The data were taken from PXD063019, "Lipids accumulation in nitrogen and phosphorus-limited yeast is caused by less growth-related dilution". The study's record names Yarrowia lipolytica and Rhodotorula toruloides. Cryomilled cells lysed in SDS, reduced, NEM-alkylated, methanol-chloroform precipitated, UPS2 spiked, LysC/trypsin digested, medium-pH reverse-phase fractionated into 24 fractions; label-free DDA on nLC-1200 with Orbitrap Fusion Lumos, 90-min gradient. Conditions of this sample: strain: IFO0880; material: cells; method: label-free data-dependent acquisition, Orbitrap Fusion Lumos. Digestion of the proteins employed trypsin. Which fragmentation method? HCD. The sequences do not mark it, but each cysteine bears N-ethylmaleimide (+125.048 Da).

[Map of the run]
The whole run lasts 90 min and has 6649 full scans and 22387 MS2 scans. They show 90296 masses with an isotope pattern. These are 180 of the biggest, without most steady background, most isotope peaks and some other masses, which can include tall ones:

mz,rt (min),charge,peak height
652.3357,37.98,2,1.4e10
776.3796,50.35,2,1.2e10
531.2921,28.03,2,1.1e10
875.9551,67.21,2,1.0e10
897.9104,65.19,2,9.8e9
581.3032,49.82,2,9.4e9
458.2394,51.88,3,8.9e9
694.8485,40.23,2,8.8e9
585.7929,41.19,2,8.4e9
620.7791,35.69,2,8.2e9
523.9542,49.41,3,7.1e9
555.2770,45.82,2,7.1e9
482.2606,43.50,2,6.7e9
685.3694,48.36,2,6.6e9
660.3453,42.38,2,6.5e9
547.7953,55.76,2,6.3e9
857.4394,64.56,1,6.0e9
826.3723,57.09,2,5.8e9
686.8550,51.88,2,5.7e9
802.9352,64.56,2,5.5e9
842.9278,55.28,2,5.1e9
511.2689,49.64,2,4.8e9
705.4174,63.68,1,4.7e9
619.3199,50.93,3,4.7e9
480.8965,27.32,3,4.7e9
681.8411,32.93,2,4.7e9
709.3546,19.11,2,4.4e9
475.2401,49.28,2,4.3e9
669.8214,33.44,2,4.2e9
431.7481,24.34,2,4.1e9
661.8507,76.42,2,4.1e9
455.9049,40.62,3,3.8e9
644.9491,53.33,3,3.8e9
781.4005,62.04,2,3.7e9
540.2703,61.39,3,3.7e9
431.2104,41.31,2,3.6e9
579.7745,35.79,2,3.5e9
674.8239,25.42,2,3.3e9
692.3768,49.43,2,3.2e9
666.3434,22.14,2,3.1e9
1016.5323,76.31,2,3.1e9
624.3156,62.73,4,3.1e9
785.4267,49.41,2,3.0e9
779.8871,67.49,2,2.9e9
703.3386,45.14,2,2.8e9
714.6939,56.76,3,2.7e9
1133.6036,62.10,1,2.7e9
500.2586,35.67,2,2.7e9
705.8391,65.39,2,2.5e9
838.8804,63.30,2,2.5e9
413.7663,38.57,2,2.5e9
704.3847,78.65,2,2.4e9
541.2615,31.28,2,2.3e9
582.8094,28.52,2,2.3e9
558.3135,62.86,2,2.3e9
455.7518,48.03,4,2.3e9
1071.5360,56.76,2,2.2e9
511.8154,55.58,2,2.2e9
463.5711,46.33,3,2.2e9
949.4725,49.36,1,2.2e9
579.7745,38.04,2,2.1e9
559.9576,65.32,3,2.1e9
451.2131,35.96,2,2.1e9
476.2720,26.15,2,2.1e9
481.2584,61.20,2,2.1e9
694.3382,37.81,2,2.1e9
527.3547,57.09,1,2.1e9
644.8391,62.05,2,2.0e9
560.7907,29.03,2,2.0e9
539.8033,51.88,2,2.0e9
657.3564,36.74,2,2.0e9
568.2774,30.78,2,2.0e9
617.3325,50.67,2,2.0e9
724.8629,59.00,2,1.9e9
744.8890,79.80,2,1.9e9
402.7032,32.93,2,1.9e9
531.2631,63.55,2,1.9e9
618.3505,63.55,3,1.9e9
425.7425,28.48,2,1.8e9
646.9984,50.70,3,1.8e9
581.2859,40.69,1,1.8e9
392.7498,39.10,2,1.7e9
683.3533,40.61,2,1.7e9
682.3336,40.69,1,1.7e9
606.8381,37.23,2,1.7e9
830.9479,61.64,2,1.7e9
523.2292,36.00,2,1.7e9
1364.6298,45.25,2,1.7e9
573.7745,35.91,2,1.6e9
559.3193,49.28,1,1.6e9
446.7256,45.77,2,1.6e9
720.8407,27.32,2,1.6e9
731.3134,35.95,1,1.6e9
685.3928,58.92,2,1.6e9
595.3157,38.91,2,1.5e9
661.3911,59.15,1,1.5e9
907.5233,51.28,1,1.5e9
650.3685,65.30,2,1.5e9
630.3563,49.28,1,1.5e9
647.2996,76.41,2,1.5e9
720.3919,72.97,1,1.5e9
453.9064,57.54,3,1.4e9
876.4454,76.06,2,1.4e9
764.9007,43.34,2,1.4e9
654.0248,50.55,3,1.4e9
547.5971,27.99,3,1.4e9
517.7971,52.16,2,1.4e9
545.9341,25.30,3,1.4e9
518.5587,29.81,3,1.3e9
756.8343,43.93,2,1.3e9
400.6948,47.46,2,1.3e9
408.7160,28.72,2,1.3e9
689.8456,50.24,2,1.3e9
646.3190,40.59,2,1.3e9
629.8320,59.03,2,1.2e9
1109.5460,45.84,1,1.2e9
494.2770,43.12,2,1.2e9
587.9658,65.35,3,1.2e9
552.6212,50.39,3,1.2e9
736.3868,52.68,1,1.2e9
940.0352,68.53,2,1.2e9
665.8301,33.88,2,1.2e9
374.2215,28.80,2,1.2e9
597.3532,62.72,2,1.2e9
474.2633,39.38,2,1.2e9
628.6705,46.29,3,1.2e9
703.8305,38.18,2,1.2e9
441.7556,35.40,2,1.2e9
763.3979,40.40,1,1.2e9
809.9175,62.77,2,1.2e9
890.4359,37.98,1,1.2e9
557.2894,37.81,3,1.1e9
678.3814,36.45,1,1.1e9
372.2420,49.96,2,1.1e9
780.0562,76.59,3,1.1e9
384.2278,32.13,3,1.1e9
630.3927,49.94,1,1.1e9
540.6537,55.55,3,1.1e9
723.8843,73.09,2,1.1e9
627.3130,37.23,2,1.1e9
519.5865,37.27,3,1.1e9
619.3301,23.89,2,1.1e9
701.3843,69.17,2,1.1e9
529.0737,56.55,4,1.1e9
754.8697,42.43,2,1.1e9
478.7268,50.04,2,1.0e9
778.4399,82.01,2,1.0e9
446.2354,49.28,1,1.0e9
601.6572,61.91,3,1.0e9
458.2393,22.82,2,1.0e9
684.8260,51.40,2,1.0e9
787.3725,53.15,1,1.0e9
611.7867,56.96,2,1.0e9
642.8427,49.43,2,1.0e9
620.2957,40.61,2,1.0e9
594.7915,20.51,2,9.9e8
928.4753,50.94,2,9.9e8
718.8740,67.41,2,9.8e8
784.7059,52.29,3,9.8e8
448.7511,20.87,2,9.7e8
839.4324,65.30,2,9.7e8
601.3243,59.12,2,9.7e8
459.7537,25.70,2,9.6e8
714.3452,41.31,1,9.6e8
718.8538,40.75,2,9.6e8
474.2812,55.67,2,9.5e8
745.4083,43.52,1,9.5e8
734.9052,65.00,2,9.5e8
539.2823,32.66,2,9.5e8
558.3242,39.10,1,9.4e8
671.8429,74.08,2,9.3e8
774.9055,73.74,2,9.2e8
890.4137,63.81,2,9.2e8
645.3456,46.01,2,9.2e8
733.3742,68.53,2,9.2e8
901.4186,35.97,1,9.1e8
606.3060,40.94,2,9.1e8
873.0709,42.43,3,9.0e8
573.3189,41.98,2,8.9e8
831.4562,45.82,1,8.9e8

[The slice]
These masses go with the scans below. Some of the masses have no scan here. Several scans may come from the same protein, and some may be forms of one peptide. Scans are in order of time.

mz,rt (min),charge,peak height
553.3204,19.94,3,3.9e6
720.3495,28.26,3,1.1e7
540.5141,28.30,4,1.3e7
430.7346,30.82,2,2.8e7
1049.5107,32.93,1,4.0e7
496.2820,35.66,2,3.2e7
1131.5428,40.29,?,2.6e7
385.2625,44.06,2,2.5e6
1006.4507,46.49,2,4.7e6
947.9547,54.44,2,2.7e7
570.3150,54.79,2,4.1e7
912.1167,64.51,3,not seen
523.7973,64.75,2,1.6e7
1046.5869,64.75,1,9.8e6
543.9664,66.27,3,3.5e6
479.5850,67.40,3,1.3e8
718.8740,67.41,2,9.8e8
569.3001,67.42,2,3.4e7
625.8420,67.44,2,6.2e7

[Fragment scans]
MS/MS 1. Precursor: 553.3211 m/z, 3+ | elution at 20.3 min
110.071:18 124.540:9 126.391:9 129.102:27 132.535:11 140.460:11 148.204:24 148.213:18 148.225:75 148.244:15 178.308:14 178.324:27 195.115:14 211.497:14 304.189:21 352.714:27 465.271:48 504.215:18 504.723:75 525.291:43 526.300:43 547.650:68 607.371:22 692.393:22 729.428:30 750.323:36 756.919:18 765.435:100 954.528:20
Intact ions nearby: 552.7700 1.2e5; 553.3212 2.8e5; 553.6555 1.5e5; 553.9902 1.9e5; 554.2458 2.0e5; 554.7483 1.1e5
Best candidate: KPRPQPPQVQQVQK (0.90)
Ions assigned:
y1-H2O 129.10
internal PP 195.12
b5++ 304.19
b6++ 352.71
b8++ 465.27
y9++ 526.30
prec-NH3+++ 547.65
b5 607.37
b12++ 692.39
y6 729.43
y13-NH3++ 756.92
y13++ 765.44
y8 954.53

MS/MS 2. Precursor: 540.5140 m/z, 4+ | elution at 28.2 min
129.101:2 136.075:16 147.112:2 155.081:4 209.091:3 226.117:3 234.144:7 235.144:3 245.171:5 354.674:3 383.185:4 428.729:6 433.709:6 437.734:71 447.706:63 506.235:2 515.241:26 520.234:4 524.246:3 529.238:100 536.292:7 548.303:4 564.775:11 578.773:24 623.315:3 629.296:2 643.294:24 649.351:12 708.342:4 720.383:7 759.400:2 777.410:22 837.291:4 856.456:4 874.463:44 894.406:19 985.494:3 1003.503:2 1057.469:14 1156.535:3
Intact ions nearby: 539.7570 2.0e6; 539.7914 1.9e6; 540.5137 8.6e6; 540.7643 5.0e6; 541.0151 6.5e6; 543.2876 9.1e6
Best candidate: RELHGDGEYVEPGATNTVSK (0.99)
Ions assigned:
y1-H2O 129.10
imm(Y) 136.08
y1 147.11
internal PG 155.08
internal PGA 226.12
y2 234.14
b6++ 354.67
b7++ 383.19
y9-H2O++ 428.73
y9++ 437.73
b8++ 447.71
b9-H2O++ 520.23
b9++ 529.24
b4 536.29
y5 548.30
b10++ 578.77
b11++ 643.29
y6 649.35
b6 708.34
y7 720.38
y8-H2O 759.40
y8 777.41
y9-H2O 856.46
y9 874.46
b8 894.41
y10-H2O 985.49
y10 1003.50
b9 1057.47
b10 1156.54

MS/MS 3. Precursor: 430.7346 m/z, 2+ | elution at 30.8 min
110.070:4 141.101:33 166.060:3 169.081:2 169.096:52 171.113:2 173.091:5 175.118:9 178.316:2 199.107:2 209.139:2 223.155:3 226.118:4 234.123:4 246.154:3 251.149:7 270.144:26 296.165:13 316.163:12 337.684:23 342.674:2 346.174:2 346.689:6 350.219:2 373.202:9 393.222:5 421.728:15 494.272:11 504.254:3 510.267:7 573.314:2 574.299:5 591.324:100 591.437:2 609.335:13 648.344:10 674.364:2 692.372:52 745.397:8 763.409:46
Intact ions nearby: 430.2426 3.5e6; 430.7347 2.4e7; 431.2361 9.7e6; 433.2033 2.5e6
Best candidate: PATPTFAR (0.99)
Ions assigned:
a2 141.10
b2 169.10
internal TP-CO 171.11
internal AT 173.09
y1 175.12
internal TP 199.11
y2 246.15
b3 270.14
y5++ 296.17
y6-H2O++ 337.68
internal PTF 346.17
y6++ 346.69
y7-H2O++ 373.20
y3 393.22
prec-H2O++ 421.73
y4 494.27
y5-H2O 573.31
y5-NH3 574.30
y5 591.32
y6-H2O 674.36
y6 692.37
y7-H2O 745.40
y7 763.41

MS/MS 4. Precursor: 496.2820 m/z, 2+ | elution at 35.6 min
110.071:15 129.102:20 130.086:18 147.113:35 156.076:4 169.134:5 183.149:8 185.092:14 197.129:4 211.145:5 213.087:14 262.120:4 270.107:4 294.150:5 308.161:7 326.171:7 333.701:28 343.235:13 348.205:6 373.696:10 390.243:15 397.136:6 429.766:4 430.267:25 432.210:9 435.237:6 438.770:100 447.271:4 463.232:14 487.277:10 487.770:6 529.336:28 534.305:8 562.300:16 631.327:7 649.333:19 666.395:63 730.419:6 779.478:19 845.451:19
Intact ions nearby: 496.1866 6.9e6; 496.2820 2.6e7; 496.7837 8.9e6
Best candidate: DPLHVSPVK (0.99)
Ions assigned:
imm(H) 110.07
y1-H2O 129.10
y1-NH3 130.09
y1 147.11
internal PV-CO 169.13
internal PL-CO 183.15
a2 185.09
internal PV 197.13
internal PL 211.15
b2 213.09
b3-H2O 308.16
b3 326.17
y6++ 333.70
y3 343.24
internal PLH 348.21
b7++ 373.70
y7++ 390.24
y8-H2O++ 429.77
y4 430.27
a4 435.24
y8++ 438.77
internal PLHV 447.27
b4 463.23
prec-H2O++ 487.28
prec-NH3++ 487.77
y5 529.34
a5 534.31
b5 562.30
b6-H2O 631.33
b6 649.33
y6 666.40
y7 779.48
b8 845.45

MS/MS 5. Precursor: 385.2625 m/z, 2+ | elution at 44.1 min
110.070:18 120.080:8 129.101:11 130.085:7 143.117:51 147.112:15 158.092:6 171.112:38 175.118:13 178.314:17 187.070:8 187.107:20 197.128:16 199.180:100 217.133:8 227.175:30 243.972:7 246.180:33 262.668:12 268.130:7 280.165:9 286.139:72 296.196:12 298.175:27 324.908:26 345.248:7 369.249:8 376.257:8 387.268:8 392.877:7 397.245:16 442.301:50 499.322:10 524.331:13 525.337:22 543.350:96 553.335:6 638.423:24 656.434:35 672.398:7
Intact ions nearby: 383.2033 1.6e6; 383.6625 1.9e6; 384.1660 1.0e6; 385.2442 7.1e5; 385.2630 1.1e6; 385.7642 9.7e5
Best candidate: LLTPVVK (0.95); or LITPVVK (0.05)
The sequence fits with Ile and with Leu.
Ions assigned, taking the likeliest candidate:
y1-H2O 129.10
y1-NH3 130.09
y1 147.11
internal PV 197.13
a2 199.18
b2 227.18
y2 246.18
internal TPV-H2O 280.17
internal PVV 296.20
internal TPV 298.18
y3 345.25
prec-H2O++ 376.26
internal TPVV 397.25
y4 442.30
y5-H2O 525.34
y5 543.35
y6-H2O 638.42
y6 656.43

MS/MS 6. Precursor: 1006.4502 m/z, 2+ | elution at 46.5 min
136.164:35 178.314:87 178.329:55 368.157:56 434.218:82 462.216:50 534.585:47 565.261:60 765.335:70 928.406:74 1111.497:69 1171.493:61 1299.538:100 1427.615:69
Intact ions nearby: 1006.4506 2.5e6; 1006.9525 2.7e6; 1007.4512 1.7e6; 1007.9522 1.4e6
Best candidate: SLQQQQQQDYAEMMQR (0.90)
Ions assigned:
y3 434.22
y4 565.26
y6 765.34
y7 928.41
y9 1171.49
y10 1299.54
y11 1427.62

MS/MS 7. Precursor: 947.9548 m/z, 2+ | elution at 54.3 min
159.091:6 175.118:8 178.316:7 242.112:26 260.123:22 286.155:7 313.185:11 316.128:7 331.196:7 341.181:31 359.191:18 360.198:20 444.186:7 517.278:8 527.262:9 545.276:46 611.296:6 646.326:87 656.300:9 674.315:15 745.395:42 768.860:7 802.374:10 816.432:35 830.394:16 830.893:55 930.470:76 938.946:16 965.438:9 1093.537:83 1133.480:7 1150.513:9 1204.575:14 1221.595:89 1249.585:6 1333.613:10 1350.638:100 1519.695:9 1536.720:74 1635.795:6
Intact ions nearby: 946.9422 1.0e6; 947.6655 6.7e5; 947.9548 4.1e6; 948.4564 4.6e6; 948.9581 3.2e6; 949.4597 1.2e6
Best candidate: TGTVWEQYNAVTGQGQR (0.99)
Ions assigned:
imm(W) 159.09
y1 175.12
b3-H2O 242.11
b3 260.12
y2-NH3 286.16
internal WE 316.13
a4 331.20
b4-H2O 341.18
b4 359.19
y3 360.20
internal WEQ 444.19
a5 517.28
b5-H2O 527.26
b5 545.28
y11++ 611.30
y6 646.33
b6-H2O 656.30
b6 674.32
y7 745.40
y13++ 768.86
b7 802.37
y8 816.43
y9 930.47
prec-H2O++ 938.95
b8 965.44
y10 1093.54
b10-NH3 1133.48
b10 1150.51
y11-NH3 1204.58
y11 1221.60
b11 1249.59
b12-NH3 1333.61
b12 1350.64
y13-NH3 1519.70
y13 1536.72
y14 1635.80

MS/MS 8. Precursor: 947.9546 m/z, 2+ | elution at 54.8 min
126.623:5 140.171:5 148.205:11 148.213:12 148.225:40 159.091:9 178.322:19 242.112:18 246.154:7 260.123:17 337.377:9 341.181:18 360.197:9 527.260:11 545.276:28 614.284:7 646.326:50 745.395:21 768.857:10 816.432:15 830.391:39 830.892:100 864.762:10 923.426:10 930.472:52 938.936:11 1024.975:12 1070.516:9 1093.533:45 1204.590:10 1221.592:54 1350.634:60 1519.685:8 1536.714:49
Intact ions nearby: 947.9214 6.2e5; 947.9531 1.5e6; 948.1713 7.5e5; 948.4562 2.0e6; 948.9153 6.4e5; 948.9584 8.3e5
Same precursor as scan 7 and at about the same time. Recurring here: that scan's y6, y7, y8, y9, y10, y11, y13 and y13++.
Best candidate: TGTVWEQYNAVTGQGQR (0.99)
Ions assigned:
imm(W) 159.09
b3-H2O 242.11
b3 260.12
b4-H2O 341.18
y3 360.20
b5-H2O 527.26
b5 545.28
y6 646.33
y7 745.40
y13++ 768.86
y8 816.43
y9 930.47
prec-H2O++ 938.94
y10 1093.53
y11 1221.59
b12 1350.63
y13-NH3 1519.69
y13 1536.71

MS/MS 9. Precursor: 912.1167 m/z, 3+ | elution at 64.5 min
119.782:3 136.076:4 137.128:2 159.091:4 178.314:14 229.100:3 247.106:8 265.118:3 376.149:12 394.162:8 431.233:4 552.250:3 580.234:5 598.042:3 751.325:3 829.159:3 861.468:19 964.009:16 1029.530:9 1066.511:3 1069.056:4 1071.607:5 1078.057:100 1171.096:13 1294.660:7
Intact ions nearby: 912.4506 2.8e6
Best candidate: YTEWPMPERPSTSTPLPVASTSATK (0.90)
Ions assigned:
imm(Y) 136.08
imm(W) 159.09
internal PM 229.10
b2-H2O 247.11
b2 265.12
b3-H2O 376.15
b3 394.16
y9++ 431.23
y9 861.47
y19++ 964.01
y20++ 1029.53
y21-H2O++ 1069.06
y11 1071.61
y21++ 1078.06
y22++ 1171.10

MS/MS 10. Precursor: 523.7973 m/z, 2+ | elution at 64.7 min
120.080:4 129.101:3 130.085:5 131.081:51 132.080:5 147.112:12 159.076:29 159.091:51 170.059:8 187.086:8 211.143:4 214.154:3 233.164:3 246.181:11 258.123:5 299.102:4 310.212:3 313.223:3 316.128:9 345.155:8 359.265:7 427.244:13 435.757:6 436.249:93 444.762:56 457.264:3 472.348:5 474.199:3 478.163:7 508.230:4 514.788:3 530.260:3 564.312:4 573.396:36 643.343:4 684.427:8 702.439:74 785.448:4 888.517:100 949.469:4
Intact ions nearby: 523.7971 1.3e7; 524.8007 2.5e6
Best candidate: SAWETLIVK (0.99)
Ions assigned:
y1-H2O 129.10
y1-NH3 130.09
a2 131.08
y1 147.11
b2 159.08
imm(W) 159.09
y2 246.18
internal AW 258.12
internal WE 316.13
b3 345.16
y3 359.27
y7-H2O++ 435.76
y7-NH3++ 436.25
y7++ 444.76
internal ETLI 457.26
y4 472.35
b4 474.20
prec-H2O++ 514.79
internal WETL 530.26
y5 573.40
y6-H2O 684.43
y6 702.44
y7 888.52

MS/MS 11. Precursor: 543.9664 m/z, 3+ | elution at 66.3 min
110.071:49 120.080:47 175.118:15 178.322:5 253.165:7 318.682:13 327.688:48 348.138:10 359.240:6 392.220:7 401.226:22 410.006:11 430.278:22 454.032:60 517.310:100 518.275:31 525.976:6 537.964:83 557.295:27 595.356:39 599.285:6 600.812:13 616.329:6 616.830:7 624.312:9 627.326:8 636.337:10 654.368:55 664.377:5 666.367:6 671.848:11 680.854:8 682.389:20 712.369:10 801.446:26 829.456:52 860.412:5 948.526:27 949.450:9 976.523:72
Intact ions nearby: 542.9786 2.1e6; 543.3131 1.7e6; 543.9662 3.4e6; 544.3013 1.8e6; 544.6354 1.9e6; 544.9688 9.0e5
Best candidate: LRLPDSFFHSAALR (0.99)
Ions assigned:
imm(H) 110.07
imm(F) 120.08
y1 175.12
b2-NH3 253.17
y6-H2O++ 318.68
y6++ 327.69
y3 359.24
y7-H2O++ 392.22
y7++ 401.23
y4 430.28
y5 517.31
y9++ 518.28
prec-H2O+++ 537.96
b9++ 557.30
b5 595.36
b10++ 600.81
y11++ 624.31
b11-H2O++ 627.33
b11++ 636.34
y6 654.37
b6-H2O 664.38
b12++ 671.85
y12++ 680.85
b6 682.39
b7 829.46
a8 948.53
b8 976.52

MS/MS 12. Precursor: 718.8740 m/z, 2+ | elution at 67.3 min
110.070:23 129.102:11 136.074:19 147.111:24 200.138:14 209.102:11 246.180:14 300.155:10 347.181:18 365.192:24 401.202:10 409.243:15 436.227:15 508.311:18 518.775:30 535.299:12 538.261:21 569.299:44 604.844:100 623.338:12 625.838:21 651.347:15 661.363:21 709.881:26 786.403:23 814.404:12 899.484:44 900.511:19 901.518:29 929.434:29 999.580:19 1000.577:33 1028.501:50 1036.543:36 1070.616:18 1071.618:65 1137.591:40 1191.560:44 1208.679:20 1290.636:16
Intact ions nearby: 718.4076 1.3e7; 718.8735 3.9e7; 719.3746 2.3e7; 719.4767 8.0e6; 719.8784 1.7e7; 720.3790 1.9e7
Best candidate: DAITHLYDVYVK (0.99)
Ions assigned:
imm(H) 110.07
y1-H2O 129.10
imm(Y) 136.07
y1 147.11
y2 246.18
b3 300.16
b4 401.20
y3 409.24
y4 508.31
y8++ 518.78
b5 538.26
y9++ 569.30
y5 623.34
y10++ 625.84
b6 651.35
y11++ 661.36
y6 786.40
b7 814.40
y7 899.48
b8 929.43
b9 1028.50
y8 1036.54
y9 1137.59
b10 1191.56
b11 1290.64
Probably mixed in: NIHAVAELAEIVR (2+, m/z 717.91): b3 365.19, b4 436.23, b5 535.30, y8 900.51, y9 999.58, y10 1070.62

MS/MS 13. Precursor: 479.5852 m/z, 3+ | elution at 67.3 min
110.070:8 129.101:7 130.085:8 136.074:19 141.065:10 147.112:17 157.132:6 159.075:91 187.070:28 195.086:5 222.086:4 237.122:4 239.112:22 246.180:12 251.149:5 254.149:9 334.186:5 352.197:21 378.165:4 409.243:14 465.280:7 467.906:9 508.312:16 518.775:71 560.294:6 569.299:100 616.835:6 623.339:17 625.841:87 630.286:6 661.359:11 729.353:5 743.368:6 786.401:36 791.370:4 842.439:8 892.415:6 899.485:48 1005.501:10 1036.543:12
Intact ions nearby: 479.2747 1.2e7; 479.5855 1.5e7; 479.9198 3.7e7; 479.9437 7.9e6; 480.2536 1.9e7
Same neutral mass as scan 12, in a different charge state and at about the same time. Recurring here: scan 12's y5, y6, y7, y8, y8++, y9++, y10++ and y11++.
Best candidate: DAITHLYDVYVK (0.99)
Ions assigned:
imm(H) 110.07
y1-H2O 129.10
y1-NH3 130.09
imm(Y) 136.07
y1 147.11
a2 159.08
b2 187.07
internal TH 239.11
y2 246.18
internal HL 251.15
internal ITH-H2O 334.19
internal ITH 352.20
internal YDV 378.17
y3 409.24
internal ITHL 465.28
y4 508.31
y8++ 518.78
y9-H2O++ 560.29
y9++ 569.30
y10-H2O++ 616.84
y5 623.34
y10++ 625.84
y11++ 661.36
y6 786.40
y7 899.49
y8 1036.54

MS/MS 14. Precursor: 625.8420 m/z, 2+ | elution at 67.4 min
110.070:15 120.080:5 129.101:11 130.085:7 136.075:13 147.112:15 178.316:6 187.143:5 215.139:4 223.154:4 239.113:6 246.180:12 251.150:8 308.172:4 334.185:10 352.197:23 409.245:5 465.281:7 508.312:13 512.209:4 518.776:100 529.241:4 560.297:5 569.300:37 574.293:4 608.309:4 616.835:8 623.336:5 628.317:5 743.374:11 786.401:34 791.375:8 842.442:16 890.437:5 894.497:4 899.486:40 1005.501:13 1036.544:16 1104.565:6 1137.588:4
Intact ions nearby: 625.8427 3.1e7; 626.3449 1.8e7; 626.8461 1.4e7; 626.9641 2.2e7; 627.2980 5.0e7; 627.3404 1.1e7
Compared with scan 12, the neutral mass is about 186.06 Da lighter. The two peak together, so the shorter may have broken off the longer in the ion source. Recurring here: that scan's y4, y5, y6, y7, y8, y8++, y9 and y9++. Moved by the same mass: that scan's b4 to 215.14 (b2 here), b5 to 352.20 (b3 here), b6 to 465.28 (b4 here), b8 to 743.37 (b6 here), b9 to 842.44 (b7 here).
Best candidate: ITHLYDVYVK (0.99)
Ions assigned:
imm(H) 110.07
y1-H2O 129.10
y1-NH3 130.09
imm(Y) 136.08
y1 147.11
a2 187.14
b2 215.14
internal HL-CO 223.15
internal TH 239.11
y2 246.18
internal HL 251.15
b3-H2O 334.19
b3 352.20
y3 409.25
b4 465.28
y4 508.31
y8++ 518.78
internal HLYD 529.24
y9-H2O++ 560.30
y9++ 569.30
prec-H2O++ 616.84
y5 623.34
b6 743.37
y6 786.40
b7 842.44
y7 899.49
b8 1005.50
y8 1036.54
b9 1104.57
y9 1137.59

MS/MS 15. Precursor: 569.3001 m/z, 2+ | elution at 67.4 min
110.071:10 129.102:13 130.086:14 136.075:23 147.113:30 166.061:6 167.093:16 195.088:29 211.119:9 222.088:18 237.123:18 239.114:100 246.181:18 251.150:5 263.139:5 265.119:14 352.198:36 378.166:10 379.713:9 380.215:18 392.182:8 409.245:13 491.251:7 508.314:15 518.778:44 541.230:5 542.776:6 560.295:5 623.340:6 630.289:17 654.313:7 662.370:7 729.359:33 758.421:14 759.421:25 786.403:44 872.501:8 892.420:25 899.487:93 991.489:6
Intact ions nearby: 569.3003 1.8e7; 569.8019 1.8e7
Relative to scan 14, the neutral mass is about 113.08 Da lighter. The two peak together, so the shorter may have broken off the longer in the ion source. Shared peaks include that scan's y1, y2, y3, y4, y5, y6, y7 and y8++. Shifted by that mass: that scan's b3 to 239.11 (b2 here), b4 to 352.20 (b3 here), b6 to 630.29 (b5 here), b7 to 729.36 (b6 here), b8 to 892.42 (b7 here).
Best candidate: THLYDVYVK (0.99)
Ions assigned:
imm(H) 110.07
y1-H2O 129.10
y1-NH3 130.09
imm(Y) 136.08
y1 147.11
a2 211.12
b2 239.11
y2 246.18
internal HL 251.15
internal VY 263.14
b3 352.20
internal YDV 378.17
internal LYD 392.18
y3 409.25
internal LYDV 491.25
y4 508.31
y8++ 518.78
internal YDVY 541.23
prec-H2O++ 560.30
y5 623.34
b5 630.29
b6 729.36
y6 786.40
b7 892.42
y7 899.49
b8 991.49

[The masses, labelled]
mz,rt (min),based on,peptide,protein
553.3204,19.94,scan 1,KPRPQPPQVQQVQK,Proteophosphoglycan 5 (A0A0K3CRP8)
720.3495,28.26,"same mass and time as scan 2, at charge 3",RELHGDGEYVEPGATNTVSK,Hexose transport-related protein (A0A0K3CJK9)
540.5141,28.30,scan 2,RELHGDGEYVEPGATNTVSK,Hexose transport-related protein (A0A0K3CJK9)
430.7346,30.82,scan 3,PATPTFAR,Hexose transport-related protein (A0A0K3CJK9)
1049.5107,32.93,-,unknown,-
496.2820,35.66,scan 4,DPLHVSPVK,Proteophosphoglycan 5 (A0A0K3CRP8)
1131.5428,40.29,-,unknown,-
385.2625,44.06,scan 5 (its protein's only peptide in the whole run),LLTPVVK,"Acyl-CoA dehydrogenase/oxidase, N-terminal and middle domain-containing protein (A0A0K3C5B5) (rests on one peptide)"
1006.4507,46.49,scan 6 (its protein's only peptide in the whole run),SLQQQQQQDYAEMMQR,RHTO0S12e05864g1_1 (A0A061B9E5) (rests on one peptide)
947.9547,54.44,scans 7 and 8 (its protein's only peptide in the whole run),TGTVWEQYNAVTGQGQR,Mannosyl-oligosaccharide glucosidase (A0A0K3CJP7) (rests on one peptide)
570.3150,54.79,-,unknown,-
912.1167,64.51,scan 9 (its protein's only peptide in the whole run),YTEWPMPERPSTSTPLPVASTSATK,"BY PROTMAP: gi|472584271|gb|EMS21877.1| zinc finger, RING-type protein [Rhodosporidium toruloides NP11] gi|647394403|emb|CDR35632.1| RHTO0S01e03686g1_1 [Rhodosporidium toruloides] (A0A0K3CLC5) (rests on one peptide)"
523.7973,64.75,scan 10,SAWETLIVK,arginine--tRNA ligase (A0A0K3CJX9)
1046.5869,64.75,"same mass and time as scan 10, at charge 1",SAWETLIVK,arginine--tRNA ligase (A0A0K3CJX9)
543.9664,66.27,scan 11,LRLPDSFFHSAALR,Proteophosphoglycan 5 (A0A0K3CRP8)
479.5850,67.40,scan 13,DAITHLYDVYVK,arginine--tRNA ligase (A0A0K3CJX9)
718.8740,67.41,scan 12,DAITHLYDVYVK,arginine--tRNA ligase (A0A0K3CJX9)
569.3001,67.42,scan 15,THLYDVYVK,arginine--tRNA ligase (A0A0K3CJX9)
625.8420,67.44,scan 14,ITHLYDVYVK,arginine--tRNA ligase (A0A0K3CJX9)

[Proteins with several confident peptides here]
- Scans 1, 4 and 11: 3 peptides of Proteophosphoglycan 5 (FGENESH: predicted gene_17.101, A0A0K3CRP8). These scans cover residues 34-47, 467-480 and 573-581 of its 650 residues.
- Scans 2 and 3: 2 peptides of Hexose transport-related protein (FGENESH: predicted gene_8.426, A0A0K3CJK9). These scans cover residues 8-15 and 34-53 of its 638 residues.
- Scans 10, 12, 13, 14 and 15: 4 peptides of arginine--tRNA ligase (FGENESH: predicted gene_12.5, A0A0K3CJX9). These scans cover residues 247-258 and 591-599 of its 635 residues.